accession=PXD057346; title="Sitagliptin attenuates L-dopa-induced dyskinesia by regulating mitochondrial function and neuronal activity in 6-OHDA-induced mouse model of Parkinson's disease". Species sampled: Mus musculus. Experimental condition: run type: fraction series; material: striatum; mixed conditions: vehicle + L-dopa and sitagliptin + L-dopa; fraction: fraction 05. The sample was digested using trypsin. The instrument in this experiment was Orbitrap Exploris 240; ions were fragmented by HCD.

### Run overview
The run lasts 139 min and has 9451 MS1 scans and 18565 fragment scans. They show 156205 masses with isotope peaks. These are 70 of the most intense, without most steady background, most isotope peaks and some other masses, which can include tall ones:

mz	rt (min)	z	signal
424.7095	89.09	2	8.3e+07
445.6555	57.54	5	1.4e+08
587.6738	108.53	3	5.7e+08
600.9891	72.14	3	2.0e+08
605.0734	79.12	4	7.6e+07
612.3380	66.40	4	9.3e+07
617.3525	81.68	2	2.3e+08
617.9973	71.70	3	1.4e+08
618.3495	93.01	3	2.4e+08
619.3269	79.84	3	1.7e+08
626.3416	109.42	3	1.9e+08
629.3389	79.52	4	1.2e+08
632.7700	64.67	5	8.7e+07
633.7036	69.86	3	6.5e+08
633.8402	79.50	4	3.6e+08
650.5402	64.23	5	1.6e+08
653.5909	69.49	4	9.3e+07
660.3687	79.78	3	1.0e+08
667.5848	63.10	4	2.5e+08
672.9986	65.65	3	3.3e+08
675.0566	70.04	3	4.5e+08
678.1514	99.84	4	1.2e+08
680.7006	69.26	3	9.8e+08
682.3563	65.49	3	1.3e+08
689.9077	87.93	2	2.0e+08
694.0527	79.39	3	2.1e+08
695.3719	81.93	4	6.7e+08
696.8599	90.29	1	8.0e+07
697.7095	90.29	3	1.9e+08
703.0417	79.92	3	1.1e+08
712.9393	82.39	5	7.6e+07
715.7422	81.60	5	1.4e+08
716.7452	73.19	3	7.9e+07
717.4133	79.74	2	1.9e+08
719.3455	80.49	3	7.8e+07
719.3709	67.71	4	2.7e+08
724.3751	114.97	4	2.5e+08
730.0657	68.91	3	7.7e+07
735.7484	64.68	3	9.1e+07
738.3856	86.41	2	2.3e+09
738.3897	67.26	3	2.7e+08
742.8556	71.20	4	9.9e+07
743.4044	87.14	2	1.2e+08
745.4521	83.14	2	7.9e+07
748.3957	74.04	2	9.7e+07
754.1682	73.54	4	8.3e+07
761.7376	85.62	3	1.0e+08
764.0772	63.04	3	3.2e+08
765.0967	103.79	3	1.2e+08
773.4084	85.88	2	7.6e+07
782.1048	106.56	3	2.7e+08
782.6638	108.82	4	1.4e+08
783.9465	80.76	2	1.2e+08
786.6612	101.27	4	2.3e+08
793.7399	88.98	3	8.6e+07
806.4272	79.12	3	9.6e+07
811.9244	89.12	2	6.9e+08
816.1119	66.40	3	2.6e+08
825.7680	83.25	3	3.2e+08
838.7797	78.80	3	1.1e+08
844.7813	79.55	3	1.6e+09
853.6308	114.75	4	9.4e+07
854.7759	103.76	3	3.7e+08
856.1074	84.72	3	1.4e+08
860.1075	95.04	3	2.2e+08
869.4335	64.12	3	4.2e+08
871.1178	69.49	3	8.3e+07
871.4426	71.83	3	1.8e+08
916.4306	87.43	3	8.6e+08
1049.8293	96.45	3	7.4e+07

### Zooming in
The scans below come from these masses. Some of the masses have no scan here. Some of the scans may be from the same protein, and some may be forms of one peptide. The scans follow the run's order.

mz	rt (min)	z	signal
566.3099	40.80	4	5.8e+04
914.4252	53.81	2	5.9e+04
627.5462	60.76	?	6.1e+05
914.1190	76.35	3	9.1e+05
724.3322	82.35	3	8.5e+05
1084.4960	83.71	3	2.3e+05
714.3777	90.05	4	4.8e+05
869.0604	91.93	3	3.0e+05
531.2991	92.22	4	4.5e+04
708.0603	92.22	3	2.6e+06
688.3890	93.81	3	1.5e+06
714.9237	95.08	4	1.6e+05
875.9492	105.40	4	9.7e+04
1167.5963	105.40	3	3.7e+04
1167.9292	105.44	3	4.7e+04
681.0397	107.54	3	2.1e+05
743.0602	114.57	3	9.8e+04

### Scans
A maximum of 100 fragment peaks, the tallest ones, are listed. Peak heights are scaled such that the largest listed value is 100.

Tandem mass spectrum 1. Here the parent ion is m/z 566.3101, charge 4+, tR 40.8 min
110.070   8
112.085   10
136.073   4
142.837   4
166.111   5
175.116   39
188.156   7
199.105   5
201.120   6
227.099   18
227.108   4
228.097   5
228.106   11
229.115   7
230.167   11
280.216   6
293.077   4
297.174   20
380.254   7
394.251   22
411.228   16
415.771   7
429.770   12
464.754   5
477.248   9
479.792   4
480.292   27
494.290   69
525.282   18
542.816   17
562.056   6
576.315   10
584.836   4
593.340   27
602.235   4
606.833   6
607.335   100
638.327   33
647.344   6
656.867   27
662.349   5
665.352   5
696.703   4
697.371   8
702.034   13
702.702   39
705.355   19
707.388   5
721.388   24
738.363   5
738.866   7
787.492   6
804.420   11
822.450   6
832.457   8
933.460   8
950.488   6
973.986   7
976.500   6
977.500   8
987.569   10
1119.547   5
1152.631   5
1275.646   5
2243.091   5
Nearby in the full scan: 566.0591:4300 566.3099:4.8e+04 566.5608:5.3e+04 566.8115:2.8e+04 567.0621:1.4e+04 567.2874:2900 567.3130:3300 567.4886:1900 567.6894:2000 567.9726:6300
Peak labels:
b7^2+: 607.335
b5^2+: 494.290
y1: 175.116
y10^2+: 638.327
b8^2+: 656.867
y4: 593.340
b9^2+: 721.388
b3^2+: 394.251
y4^2+: 297.174
y5-NH3: 705.355
EP internal: 227.099
y8^2+: 525.282
b6^2+: 542.816
y6^2+: 411.228
b4^2+: 429.770
y6-NH3: 804.420
intact tag: 230.167
imm. R-NH3: 112.085
y4-NH3: 576.315
b5: 987.569
y3-NH3: 477.248
y7-NH3: 933.460
y12^2+ isotope: 738.866
EV internal: 229.115
b3: 787.492
y7: 950.488
EV-CO internal: 201.120
precursor-NH3^4+: 562.056
EP-CO internal: 199.105
y12^2+: 738.363
y10: 1275.646
y2^2+: 166.111
imm. Y: 136.073
b14^3+: 696.703
Plausible peptides:
1. (tmt)-K(tmt)AEAEPEVEVEVYRR [almost certain, 99%]
From: Uncharacterized protein KIAA0930 homolog (Q3UE31)

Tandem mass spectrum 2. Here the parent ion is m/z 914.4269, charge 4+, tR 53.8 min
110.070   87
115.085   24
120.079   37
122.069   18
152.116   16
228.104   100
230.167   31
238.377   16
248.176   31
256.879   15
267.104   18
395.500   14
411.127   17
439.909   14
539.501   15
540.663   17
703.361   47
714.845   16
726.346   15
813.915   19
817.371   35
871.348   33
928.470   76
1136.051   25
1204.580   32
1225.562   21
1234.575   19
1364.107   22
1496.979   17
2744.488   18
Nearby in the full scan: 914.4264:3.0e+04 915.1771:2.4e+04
Peak labels: -
Plausible peptides: unidentified

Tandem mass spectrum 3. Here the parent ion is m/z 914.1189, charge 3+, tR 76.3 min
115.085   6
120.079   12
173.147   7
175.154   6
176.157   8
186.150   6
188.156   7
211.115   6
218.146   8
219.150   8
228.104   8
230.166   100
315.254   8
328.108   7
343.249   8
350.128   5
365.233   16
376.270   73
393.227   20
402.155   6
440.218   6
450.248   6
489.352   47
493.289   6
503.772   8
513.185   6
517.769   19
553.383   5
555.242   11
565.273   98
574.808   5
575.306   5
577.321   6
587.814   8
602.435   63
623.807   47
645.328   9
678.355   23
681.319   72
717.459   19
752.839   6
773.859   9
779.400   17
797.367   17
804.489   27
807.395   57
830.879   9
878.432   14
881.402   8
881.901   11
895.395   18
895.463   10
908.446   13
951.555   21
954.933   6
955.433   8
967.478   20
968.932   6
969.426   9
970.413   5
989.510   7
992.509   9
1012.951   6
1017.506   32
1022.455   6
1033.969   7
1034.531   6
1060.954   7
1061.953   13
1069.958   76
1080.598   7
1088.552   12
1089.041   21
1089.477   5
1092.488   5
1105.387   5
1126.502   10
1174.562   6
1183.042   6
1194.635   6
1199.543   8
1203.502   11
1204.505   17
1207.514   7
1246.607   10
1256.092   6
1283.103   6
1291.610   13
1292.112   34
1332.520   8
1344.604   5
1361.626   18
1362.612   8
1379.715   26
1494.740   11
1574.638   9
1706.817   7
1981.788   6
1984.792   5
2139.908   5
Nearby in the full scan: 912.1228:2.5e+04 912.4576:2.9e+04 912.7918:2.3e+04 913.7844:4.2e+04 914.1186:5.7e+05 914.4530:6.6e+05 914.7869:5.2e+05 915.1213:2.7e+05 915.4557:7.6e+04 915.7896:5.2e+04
Peak labels:
intact tag: 230.166
b3: 565.273
b17^2+: 1069.958
y1: 376.270
b10^2+: 681.319
y3: 602.435
b5: 807.395
y2: 489.352
b9^2+: 623.807
b7-NH3: 1017.506
y5: 804.489
y10: 1379.715
b4: 678.355
y6: 951.555
b1: 393.227
y15^2+: 967.478
y4: 717.459
b7^2+: 517.769
b14^2+: 895.395
b10: 1361.626
a5: 779.400
a1: 365.233
b6: 878.432
precursor-NH3^3+: 908.446
imm. F: 120.079
y11: 1494.740
b9: 1246.607
b18^2+: 1126.502
b13^2+: 830.879
b12^2+: 773.859
b15^2+ isotope: 969.426
y7: 1080.598
PDD internal: 328.108
b17-H2O^2+: 1060.954
y13: 1706.817
y19^2+: 1174.562
b15^2+: 968.932
b7: 1034.531
y8: 1194.635
PDDGQ internal: 513.185
ARPD internal: 440.218
b19^2+: 1183.042
b2: 450.248
b10-NH3: 1344.604
FSD internal: 350.128
Plausible peptides:
1. (tmt)-YGDLEARPDDGQNEFSDIIK(tmt) [almost certain, 99%]
From: Utrophin (Utrn, E9Q6R7)

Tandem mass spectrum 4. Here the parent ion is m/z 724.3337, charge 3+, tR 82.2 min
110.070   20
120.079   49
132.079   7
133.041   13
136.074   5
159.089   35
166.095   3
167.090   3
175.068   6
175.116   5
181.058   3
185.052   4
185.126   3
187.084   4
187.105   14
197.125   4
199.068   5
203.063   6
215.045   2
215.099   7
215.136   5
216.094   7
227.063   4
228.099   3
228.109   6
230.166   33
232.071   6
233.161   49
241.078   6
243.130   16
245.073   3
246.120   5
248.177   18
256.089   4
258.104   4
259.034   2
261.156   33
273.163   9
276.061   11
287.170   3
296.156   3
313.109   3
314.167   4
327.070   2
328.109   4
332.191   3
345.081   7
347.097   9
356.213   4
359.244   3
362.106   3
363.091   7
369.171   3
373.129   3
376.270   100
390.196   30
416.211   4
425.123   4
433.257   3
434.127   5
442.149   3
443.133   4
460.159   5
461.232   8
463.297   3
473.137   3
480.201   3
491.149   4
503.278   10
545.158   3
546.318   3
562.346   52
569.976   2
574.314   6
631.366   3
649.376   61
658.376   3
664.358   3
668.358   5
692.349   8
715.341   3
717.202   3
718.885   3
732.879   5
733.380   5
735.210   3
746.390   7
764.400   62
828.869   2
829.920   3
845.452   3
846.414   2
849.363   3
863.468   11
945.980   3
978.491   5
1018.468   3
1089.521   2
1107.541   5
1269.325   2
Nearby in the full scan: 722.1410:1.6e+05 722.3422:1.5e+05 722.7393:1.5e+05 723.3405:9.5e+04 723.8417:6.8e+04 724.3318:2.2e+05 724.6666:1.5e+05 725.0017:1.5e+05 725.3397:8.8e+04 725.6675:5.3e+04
Peak labels:
y1: 376.270
y4: 764.400
y3: 649.376
y2: 562.346
imm. F: 120.079
a2: 233.161
imm. W: 159.089
intact tag: 230.166
b2: 261.156
b3: 390.196
LE internal: 243.130
DV-CO internal: 187.105
imm. C(cam): 133.041
C(cam)D internal: 276.061
y5: 863.468
b4: 503.278
y2-NH3^2+: 273.163
AC(cam)D internal: 347.097
C(cam)DS-H2O internal: 345.081
SQ internal: 216.094
C(cam)DS internal: 363.091
y4-H2O: 746.390
DV internal: 215.099
DS internal: 203.063
AC(cam) internal: 232.071
b5: 574.314
DS-CO internal: 175.068
AC(cam)DS internal: 434.127
y6: 978.491
y7: 1107.541
LE-CO internal: 215.136
DSQE internal: 460.159
DS-H2O internal: 185.052
LEL internal: 356.213
ED-H2O internal: 227.063
C(cam)DSQ internal: 491.149
ELA internal: 314.167
QE internal: 258.104
a5: 546.318
QED internal: 373.129
y1-NH3: 359.244
y5-H2O: 845.452
b7: 849.363
LA internal: 185.126
ELA-H2O internal: 296.156
ED internal: 245.073
y3-H2O: 631.366
y7-H2O: 1089.521
Plausible peptides:
1. FLELAC(cam)DSQEDVDSWK(tmt) [almost certain, 99%]
From: Dynamin-3 (Dnm3, Q8BZ98)

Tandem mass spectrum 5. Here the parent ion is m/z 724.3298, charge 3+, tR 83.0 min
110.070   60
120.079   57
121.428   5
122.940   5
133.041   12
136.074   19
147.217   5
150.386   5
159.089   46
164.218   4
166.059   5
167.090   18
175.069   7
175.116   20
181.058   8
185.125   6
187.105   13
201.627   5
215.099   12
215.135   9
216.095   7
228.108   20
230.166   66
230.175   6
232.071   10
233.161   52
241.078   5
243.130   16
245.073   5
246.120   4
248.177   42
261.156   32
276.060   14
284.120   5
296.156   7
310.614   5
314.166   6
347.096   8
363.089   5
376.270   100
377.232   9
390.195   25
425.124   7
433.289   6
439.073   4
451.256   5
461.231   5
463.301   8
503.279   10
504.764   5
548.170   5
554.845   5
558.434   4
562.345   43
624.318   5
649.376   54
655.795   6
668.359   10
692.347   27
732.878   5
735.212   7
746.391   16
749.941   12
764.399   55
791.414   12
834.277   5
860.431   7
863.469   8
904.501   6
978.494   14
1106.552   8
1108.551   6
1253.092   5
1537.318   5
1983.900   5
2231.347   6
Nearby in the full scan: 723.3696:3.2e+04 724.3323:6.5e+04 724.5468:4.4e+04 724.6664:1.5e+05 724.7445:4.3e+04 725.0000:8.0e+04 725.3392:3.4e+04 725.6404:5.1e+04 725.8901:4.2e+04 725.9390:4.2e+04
The same precursor as scan 4. The peaks in common include that scan's b3, b4, y1, y2, y3, y4, y5 and y6.
Peak labels:
y1: 376.270
intact tag: 230.166
imm. F: 120.079
y4: 764.399
y3: 649.376
a2: 233.161
imm. W: 159.089
y2: 562.345
b2: 261.156
b3: 390.195
LE internal: 243.130
y4-H2O: 746.391
C(cam)D internal: 276.060
y6: 978.494
DV-CO internal: 187.105
imm. C(cam): 133.041
DV internal: 215.099
AC(cam) internal: 232.071
b4: 503.279
LE-CO internal: 215.135
y5: 863.469
AC(cam)D internal: 347.096
SQ internal: 216.095
ELA-H2O internal: 296.156
ELA internal: 314.166
LA internal: 185.125
C(cam)DS internal: 363.089
ED internal: 245.073
Plausible peptides:
1. FLELAC(cam)DSQEDVDSWK(tmt) [almost certain, 99%]
From: Dynamin-3 (Dnm3, Q8BZ98)

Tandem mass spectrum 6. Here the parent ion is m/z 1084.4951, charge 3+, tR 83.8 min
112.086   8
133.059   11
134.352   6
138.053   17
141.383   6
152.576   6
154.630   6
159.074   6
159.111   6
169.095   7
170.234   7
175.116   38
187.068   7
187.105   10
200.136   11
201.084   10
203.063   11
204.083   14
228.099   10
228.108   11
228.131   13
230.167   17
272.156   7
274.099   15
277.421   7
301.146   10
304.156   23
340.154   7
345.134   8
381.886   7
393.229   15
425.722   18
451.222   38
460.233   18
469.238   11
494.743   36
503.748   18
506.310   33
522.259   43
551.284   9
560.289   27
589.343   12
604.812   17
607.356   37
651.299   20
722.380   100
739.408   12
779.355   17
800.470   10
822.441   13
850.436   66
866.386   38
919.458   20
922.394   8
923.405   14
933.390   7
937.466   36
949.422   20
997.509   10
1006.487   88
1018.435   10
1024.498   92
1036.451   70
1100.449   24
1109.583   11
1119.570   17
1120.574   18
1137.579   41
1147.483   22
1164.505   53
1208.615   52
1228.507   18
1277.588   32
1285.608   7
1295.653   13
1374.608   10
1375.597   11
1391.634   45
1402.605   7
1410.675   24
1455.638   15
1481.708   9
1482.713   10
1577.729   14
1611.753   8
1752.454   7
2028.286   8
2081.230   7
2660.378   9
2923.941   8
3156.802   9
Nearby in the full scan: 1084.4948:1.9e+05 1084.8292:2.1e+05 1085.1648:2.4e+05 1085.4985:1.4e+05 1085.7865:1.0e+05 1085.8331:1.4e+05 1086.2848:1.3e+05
Peak labels:
b4: 722.380
b7: 1024.498
b7-H2O: 1006.487
y9-CH4SO: 1036.451
b5: 850.436
y10-CH4SO: 1164.505
b9: 1208.615
y12-CH4SO: 1391.634
y4: 522.259
b8: 1137.579
y3: 451.222
y1: 175.116
y7: 866.386
b3: 607.356
b6: 937.466
b2: 506.310
y11-CH4SO: 1277.588
y9: 1100.449
b11: 1410.675
y2: 304.156
b6-H2O: 919.458
y8-CH4SO: 949.422
y5: 651.299
b8-H2O isotope: 1120.574
y10: 1228.507
intact tag: 230.167
b8-H2O: 1119.570
y6: 779.355
b1: 393.229
ASD internal: 274.099
y12: 1455.638
y14-CH4SO: 1577.729
NL internal: 228.131
b10: 1295.653
a5: 822.441
b3-H2O: 589.343
SD internal: 203.063
a8: 1109.583
NL-CO internal: 200.136
SVN internal: 301.146
b12 isotope: 1482.713
SV internal: 187.105
AE internal: 201.084
b12: 1481.708
TDQ internal: 345.134
imm. R-NH3: 112.086
SV-H2O internal: 169.095
SLA internal: 272.156
DA internal: 187.068
AS internal: 159.074
SV-CO internal: 159.111
Plausible peptides:
1. (tmt)-YLTDQSSLASDAESVNLQSM(ox)SQEAFER [almost certain, 99%]
From: Multiple PDZ domain protein (Mpdz, Q8VBX6)

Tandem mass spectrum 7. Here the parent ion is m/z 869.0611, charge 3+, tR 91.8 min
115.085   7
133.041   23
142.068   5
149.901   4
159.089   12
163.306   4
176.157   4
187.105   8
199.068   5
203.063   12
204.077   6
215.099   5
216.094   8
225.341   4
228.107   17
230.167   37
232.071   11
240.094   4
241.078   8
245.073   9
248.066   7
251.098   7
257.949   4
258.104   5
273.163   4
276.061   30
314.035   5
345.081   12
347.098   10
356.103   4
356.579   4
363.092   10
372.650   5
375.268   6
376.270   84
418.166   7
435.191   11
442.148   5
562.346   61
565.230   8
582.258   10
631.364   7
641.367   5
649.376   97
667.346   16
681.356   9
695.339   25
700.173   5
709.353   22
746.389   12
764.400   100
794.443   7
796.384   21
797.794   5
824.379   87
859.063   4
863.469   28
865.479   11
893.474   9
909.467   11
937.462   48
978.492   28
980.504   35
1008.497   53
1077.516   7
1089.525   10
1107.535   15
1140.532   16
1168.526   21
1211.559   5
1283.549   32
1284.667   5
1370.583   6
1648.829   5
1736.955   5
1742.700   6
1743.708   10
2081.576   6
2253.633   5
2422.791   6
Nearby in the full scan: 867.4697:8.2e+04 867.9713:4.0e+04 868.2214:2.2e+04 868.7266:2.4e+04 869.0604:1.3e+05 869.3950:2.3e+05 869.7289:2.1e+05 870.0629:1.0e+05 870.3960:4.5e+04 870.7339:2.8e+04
Compared with scan 4, this peptide measures about 434.18 Da heavier. Recurring here: that scan's y1, y2, y3, y4, y5, y6 and y7. Moved by the same mass: that scan's b2 to 695.339 (b5 here), b3 to 824.379 (b6 here), b4 to 937.462 (b7 here), b5 to 1008.497 (b8 here), b7 to 1283.549 (b10 here).
Peak labels:
y4: 764.400
y3: 649.376
b6: 824.379
y1: 376.270
y2: 562.346
b8: 1008.497
b7: 937.462
intact tag: 230.167
a8: 980.504
b10: 1283.549
C(cam)D internal: 276.061
y6: 978.492
y5: 863.469
b5: 695.339
imm. C(cam): 133.041
a6: 796.384
b9: 1168.526
a5: 667.346
a9: 1140.532
y7: 1107.535
C(cam)DS-H2O internal: 345.081
imm. W: 159.089
DS internal: 203.063
y4-H2O: 746.389
AC(cam) internal: 232.071
b3: 435.191
a7: 909.467
AC(cam)D internal: 347.098
b14 isotope: 1743.708
y7-H2O: 1089.525
C(cam)DS internal: 363.092
b4: 582.258
ED internal: 245.073
b4-NH3: 565.230
DV-CO internal: 187.105
SQ internal: 216.094
b3-NH3: 418.166
a2: 251.098
C(cam)D-CO internal: 248.066
y3-H2O: 631.364
b11: 1370.583
b14: 1742.700
AC(cam)-CO internal: 204.077
DV internal: 215.099
QE internal: 258.104
y2-NH3^2+: 273.163
QE-H2O internal: 240.094
Plausible peptides:
1. DYRFLELAC(cam)DSQEDVDSWK(tmt) [almost certain, 99%]
From: Dynamin-3 (Dnm3, Q8BZ98)

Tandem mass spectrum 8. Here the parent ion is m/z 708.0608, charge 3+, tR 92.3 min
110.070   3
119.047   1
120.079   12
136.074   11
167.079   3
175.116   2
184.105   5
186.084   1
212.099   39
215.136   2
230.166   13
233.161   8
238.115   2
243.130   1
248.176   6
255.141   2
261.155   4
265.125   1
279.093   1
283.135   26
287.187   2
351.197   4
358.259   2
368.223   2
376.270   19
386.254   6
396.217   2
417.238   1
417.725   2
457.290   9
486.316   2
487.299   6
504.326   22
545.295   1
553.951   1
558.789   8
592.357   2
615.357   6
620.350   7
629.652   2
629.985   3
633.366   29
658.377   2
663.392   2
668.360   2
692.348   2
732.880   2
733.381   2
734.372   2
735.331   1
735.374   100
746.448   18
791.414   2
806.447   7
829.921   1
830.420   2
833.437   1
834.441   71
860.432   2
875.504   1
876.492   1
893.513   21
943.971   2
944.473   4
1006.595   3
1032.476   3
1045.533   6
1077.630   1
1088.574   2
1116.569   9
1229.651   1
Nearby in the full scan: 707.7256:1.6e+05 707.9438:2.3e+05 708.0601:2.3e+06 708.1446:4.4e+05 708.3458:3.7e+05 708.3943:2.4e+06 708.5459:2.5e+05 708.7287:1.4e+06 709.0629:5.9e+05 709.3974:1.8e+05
Peak labels:
b5: 735.374
b6: 834.441
PN internal: 212.099
y3: 633.366
PNA internal: 283.135
y2: 504.326
y5: 893.513
y1: 376.270
y4: 746.448
intact tag: 230.166
imm. F: 120.079
imm. Y: 136.074
b3: 457.290
b9: 1116.569
IF-CO internal: 233.161
a6: 806.447
b4: 620.350
b8: 1045.533
y2-NH3: 487.299
b2: 386.254
y3-H2O: 615.357
PN-CO internal: 184.105
IF internal: 261.155
y6: 1006.595
a2: 358.259
PNAI internal: 396.217
a4: 592.357
LE-CO internal: 215.136
y2-H2O: 486.316
a9: 1088.574
b1: 287.187
b10: 1229.651
LE internal: 243.130
YD internal: 279.093
y5-H2O: 875.504
y5-NH3: 876.492
y12^2+: 833.437
NA internal: 186.084
y7: 1077.630
Plausible peptides:
1. (tmt)-GVAYDVPNAIFLEQK(tmt) [almost certain, 99%]
From: Lanosterol 14-alpha demethylase (Cyp51a1, Q8K0C4)

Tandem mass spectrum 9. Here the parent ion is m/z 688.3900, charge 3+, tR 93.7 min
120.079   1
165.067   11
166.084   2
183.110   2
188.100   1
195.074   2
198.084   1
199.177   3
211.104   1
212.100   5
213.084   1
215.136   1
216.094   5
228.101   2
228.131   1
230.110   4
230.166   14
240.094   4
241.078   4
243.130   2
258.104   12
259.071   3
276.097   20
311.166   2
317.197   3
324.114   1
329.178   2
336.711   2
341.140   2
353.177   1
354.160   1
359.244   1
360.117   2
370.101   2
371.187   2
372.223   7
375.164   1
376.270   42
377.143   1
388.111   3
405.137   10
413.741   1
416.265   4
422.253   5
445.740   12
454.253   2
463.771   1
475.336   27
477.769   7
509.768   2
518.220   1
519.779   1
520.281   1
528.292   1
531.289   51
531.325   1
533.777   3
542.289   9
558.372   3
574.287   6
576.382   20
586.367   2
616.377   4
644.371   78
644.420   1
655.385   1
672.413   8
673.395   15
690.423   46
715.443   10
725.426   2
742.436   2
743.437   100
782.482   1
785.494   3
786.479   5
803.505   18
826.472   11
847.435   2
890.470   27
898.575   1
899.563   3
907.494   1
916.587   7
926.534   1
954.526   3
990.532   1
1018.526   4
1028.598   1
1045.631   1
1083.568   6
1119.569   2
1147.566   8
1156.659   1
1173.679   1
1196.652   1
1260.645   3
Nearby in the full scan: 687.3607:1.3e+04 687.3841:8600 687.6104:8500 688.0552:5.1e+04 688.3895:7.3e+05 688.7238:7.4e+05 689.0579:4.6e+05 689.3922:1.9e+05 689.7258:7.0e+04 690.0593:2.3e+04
Peak labels:
b5: 743.437
b4: 644.371
b3: 531.289
y4: 690.423
y1: 376.270
y2: 475.336
b6: 890.470
M(ox)Q internal: 276.097
y3: 576.382
y5: 803.505
y4-NH3: 673.395
intact tag: 230.166
QE internal: 258.104
b6-CH4SO: 826.472
a5: 715.443
M(ox)QE internal: 405.137
b8: 1147.566
y4-H2O: 672.413
y6: 916.587
b8-CH4SO: 1083.568
y5-NH3: 786.479
NT internal: 216.094
b7: 1018.526
a4: 616.377
QE-CO internal: 230.110
QE-H2O internal: 240.094
b2: 416.265
y3-H2O: 558.372
y5-H2O: 785.494
b1: 317.197
b7-CH4SO: 954.526
b9: 1260.645
y6-NH3: 899.563
INT internal: 329.178
QEL internal: 371.187
EL internal: 243.130
b5-H2O: 725.426
a8: 1119.569
y4-H2O^2+: 336.711
INT-H2O internal: 311.166
y7-NH3: 1028.598
M(ox)QEL internal: 518.220
VM(ox)Q internal: 375.164
y7: 1045.631
EL-CO internal: 215.136
y6-H2O: 898.575
b9-CH4SO: 1196.652
QEL-H2O internal: 353.177
NT-H2O internal: 198.084
y8-NH3: 1156.659
y1-NH3: 359.244
IN internal: 228.131
NT-CO internal: 188.100
y8: 1173.679
a7: 990.532
Plausible peptides:
1. (tmt)-SVDLVM(ox)QELINTVK(tmt) [almost certain, 99%]
From: Dynamin-3 (Dnm3, Q8BZ98)

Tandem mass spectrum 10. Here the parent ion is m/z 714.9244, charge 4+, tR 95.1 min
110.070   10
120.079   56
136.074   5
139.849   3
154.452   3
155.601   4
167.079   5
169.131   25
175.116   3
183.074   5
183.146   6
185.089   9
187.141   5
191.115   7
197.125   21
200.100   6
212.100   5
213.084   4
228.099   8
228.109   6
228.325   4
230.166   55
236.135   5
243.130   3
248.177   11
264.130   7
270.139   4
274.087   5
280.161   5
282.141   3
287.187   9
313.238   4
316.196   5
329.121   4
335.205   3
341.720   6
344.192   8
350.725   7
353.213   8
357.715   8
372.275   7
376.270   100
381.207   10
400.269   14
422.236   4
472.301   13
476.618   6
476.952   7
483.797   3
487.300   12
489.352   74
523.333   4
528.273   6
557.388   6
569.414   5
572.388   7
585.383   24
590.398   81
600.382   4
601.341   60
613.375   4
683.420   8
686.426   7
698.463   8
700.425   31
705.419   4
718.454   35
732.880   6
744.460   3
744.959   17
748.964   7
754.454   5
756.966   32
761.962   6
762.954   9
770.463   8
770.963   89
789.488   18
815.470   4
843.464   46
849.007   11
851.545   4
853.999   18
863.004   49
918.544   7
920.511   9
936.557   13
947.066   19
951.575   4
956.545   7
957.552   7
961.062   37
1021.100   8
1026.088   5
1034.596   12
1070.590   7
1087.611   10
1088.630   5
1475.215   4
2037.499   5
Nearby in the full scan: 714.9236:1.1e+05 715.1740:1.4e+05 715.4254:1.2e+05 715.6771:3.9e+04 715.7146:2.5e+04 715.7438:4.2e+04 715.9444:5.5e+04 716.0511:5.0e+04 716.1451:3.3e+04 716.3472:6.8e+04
Peak labels:
y1: 376.270
b10^2+: 770.963
y3: 590.398
y2: 489.352
b4: 601.341
imm. F: 120.079
intact tag: 230.166
b12^2+: 863.004
b6: 843.464
b14^2+: 961.062
y4: 718.454
PV-CO internal: 169.131
LNK(tmt) internal: 585.383
PV internal: 197.125
b12-H2O^2+: 853.999
y5: 789.488
b2: 400.269
y6: 936.557
NK(tmt) internal: 472.301
b3: 487.300
b15^2+: 1034.596
PSPV internal: 381.207
b1: 287.187
PS internal: 185.089
PVF internal: 344.192
LNK(tmt)L internal: 698.463
y4-H2O^2+: 350.725
b7 isotope: 957.552
y3-H2O: 572.388
b7: 956.545
y6-H2O: 918.544
PSP-H2O internal: 264.130
b8: 1070.590
a2: 372.275
AQ internal: 200.100
PSPVF internal: 528.273
b10-H2O^2+: 761.962
PS-H2O internal: 167.079
b15-NH3^2+: 1026.088
b9-H2O^2+: 705.419
a6: 815.470
PSP internal: 282.141
LE internal: 243.130
Plausible peptides:
1. (tmt)-GISNLELNK(tmt)LPSPVFAQTLK(tmt) [almost certain, 99%]
From: M-phase phosphoprotein 8 (Mphosph8, Q3TYA6)

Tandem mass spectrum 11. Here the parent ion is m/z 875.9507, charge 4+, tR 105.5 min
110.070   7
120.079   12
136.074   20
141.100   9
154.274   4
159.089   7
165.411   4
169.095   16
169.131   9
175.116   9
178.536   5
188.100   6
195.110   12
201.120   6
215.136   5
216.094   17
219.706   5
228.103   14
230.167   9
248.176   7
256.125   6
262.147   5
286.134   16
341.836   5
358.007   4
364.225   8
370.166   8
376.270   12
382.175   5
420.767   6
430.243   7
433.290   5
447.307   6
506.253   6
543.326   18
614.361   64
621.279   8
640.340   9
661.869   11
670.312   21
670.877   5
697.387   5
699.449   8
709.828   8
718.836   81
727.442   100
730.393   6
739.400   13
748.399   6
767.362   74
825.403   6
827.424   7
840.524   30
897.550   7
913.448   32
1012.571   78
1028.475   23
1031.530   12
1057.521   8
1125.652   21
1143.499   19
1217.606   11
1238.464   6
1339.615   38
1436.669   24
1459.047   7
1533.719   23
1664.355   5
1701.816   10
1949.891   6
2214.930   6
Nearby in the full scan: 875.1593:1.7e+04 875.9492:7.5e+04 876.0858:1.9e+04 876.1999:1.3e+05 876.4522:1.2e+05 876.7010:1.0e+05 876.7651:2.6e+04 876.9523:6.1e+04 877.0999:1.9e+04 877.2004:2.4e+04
Peak labels:
b5: 727.442
y12^2+: 718.836
b8: 1012.571
y13^2+: 767.362
b4: 614.361
y11: 1339.615
y7: 913.448
b6: 840.524
y12: 1436.669
y8: 1028.475
y13: 1533.719
b9: 1125.652
y11^2+: 670.312
y9: 1143.499
b3: 543.326
NT internal: 216.094
PA internal: 169.095
IGD internal: 286.134
PP internal: 195.110
y15: 1701.816
PA-CO internal: 141.100
intact tag: 230.167
y1: 175.116
y5: 640.340
PPPVDD internal: 621.279
y12-H2O^2+: 709.828
a5: 699.449
b2: 430.243
imm. H: 110.070
b7: 897.550
imm. W: 159.089
NT-CO internal: 188.100
PPPVD internal: 506.253
TV internal: 201.120
y2: 262.147
y3-NH3: 382.175
Plausible peptides:
1. (tmt)-EALAIIGDINTATVSTPAPPPVDDSWLQHSR [almost certain, 99%]
From: Dynamin-3 (Dnm3, Q8BZ98)

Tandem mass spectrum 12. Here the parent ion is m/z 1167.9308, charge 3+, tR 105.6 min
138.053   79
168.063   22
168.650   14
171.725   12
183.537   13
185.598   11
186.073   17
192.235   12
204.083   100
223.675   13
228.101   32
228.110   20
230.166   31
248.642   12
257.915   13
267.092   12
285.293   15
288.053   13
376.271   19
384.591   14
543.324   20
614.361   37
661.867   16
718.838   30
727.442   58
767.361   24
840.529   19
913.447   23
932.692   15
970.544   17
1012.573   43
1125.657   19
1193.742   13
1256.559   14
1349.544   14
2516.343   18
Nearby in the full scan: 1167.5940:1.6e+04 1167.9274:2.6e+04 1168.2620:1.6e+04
Peak labels:
b5: 727.442
b8: 1012.573
b4: 614.361
intact tag: 230.166
y12^2+: 718.838
y13^2+: 767.361
y7: 913.447
b3: 543.324
b6: 840.529
b9: 1125.657
Plausible peptides:
1. (tmt)-EALAIIGDINTATVSTPAPPPVDDSWLQHSR selected as M+1 [highly likely, 90%]
From: Dynamin-3 (Dnm3, Q8BZ98)

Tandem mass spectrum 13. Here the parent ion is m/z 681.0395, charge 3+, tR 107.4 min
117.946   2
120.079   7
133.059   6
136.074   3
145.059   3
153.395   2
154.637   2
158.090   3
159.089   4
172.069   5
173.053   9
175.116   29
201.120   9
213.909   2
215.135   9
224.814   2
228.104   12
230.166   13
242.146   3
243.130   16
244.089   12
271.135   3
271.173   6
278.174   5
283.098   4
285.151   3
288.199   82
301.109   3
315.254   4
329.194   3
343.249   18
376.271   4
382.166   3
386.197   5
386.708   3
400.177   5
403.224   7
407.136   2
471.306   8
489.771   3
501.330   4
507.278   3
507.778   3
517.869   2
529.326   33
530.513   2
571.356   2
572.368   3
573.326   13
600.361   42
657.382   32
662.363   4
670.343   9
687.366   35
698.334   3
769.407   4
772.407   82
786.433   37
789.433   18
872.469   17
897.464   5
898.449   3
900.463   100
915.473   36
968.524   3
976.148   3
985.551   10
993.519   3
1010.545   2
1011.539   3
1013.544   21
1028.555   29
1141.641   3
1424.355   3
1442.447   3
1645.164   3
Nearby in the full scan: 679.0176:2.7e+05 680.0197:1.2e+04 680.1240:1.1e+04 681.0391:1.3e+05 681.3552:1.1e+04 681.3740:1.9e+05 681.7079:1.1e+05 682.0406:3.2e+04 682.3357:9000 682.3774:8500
Peak labels:
b6: 900.463
b5: 772.407
y2: 288.199
b3: 600.361
y7: 786.433
y8: 915.473
y6: 687.366
b2: 529.326
b4: 657.382
y1: 175.116
y9: 1028.555
b7: 1013.544
b1: 343.249
a6: 872.469
LE internal: 243.130
intact tag: 230.166
y5: 573.326
DQ internal: 244.089
a7: 985.551
y6-NH3: 670.343
LE-CO internal: 215.135
GD internal: 173.053
y3: 403.224
y2-NH3: 271.173
NG internal: 172.069
y8-H2O: 897.464
EVNG internal: 400.177
y3-NH3: 386.197
a1: 315.254
imm. W: 159.089
a2: 501.330
y7-NH3: 769.407
y1-NH3: 158.090
y8-NH3: 898.449
GDQ internal: 301.109
y10: 1141.641
VNG internal: 271.135
NGI internal: 285.151
GD-CO internal: 145.059
y9-NH3: 1011.539
a3: 572.368
QI internal: 242.146
y9-H2O: 1010.545
Plausible peptides:
1. (tmt)-LWAGDQILEVNGIDLR [almost certain, 99%]
From: Multiple PDZ domain protein (Mpdz, Q8VBX6)

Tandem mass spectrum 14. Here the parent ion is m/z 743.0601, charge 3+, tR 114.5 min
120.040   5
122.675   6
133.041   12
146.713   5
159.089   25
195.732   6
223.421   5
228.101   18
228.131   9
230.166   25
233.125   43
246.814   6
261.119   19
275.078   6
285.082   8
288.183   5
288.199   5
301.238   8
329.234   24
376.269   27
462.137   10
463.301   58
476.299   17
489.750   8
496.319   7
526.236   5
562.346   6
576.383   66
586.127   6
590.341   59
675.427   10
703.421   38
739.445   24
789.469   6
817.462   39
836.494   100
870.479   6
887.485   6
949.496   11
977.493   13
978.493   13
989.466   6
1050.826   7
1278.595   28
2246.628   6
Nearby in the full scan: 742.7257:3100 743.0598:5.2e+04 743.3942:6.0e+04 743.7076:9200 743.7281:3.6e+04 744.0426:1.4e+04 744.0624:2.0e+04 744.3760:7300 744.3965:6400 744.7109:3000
Peak labels:
y5: 836.494
y3: 576.383
b3: 590.341
y2: 463.301
PY-CO internal: 233.125
b5: 817.462
b4: 703.421
b8: 1278.595
y1: 376.269
intact tag: 230.166
imm. W: 159.089
b1: 329.234
y4: 739.445
PY internal: 261.119
b2: 476.299
b6 isotope: 978.493
b6: 977.493
imm. C(cam): 133.041
a6: 949.496
a4: 675.427
C(cam)WD internal: 462.137
NL internal: 228.131
a1: 301.238
a3: 562.346
NC(cam) internal: 275.078
a5: 789.469
Plausible peptides:
1. (tmt)-VFNLNC(cam)WDIPYLSK(tmt) [almost certain, 99%]
From: Sphingomyelin phosphodiesterase 2 (Smpd2, O70572)

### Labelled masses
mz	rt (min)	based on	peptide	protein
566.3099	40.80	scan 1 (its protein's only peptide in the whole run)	(tmt)-K(tmt)AEAEPEVEVEVYRR	Uncharacterized protein KIAA0930 homolog (Q3UE31) (rests on one peptide)
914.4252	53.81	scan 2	unlabelled	-
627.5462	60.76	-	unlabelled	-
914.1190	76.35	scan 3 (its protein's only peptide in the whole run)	(tmt)-YGDLEARPDDGQNEFSDIIK(tmt)	Utrn (rests on one peptide)
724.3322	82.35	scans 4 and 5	FLELAC(cam)DSQEDVDSWK(tmt)	Dnm3
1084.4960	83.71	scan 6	(tmt)-YLTDQSSLASDAESVNLQSM(ox)SQEAFER	Mpdz
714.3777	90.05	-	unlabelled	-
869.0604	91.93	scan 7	DYRFLELAC(cam)DSQEDVDSWK(tmt)	Dnm3
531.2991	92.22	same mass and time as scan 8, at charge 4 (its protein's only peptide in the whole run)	(tmt)-GVAYDVPNAIFLEQK(tmt)	Cyp51a1 (rests on one peptide)
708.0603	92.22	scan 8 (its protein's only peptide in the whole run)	(tmt)-GVAYDVPNAIFLEQK(tmt)	Cyp51a1 (rests on one peptide)
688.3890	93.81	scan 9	(tmt)-SVDLVM(ox)QELINTVK(tmt)	Dnm3
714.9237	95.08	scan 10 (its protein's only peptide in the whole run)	(tmt)-GISNLELNK(tmt)LPSPVFAQTLK(tmt)	Mphosph8 (rests on one peptide)
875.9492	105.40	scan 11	(tmt)-EALAIIGDINTATVSTPAPPPVDDSWLQHSR	Dnm3
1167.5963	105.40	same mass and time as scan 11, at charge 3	(tmt)-EALAIIGDINTATVSTPAPPPVDDSWLQHSR	Dnm3
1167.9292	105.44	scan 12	(tmt)-EALAIIGDINTATVSTPAPPPVDDSWLQHSR selected as M+1	Dnm3
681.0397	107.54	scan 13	(tmt)-LWAGDQILEVNGIDLR	Mpdz
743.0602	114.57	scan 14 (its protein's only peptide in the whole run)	(tmt)-VFNLNC(cam)WDIPYLSK(tmt)	Smpd2 (rests on one peptide)

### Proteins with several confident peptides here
- Scans 4, 5, 7, 9, 11 and 12: 4 peptides of Dynamin-3 (Dnm3, Q8BZ98). These scans cover residues 427-440, 595-613 and 731-761 of its 863 residues.
- Scans 6 and 13: 2 peptides of Multiple PDZ domain protein (Mpdz, Q8VBX6). These scans cover residues 969-995 and 1656-1671 of its 2055 residues.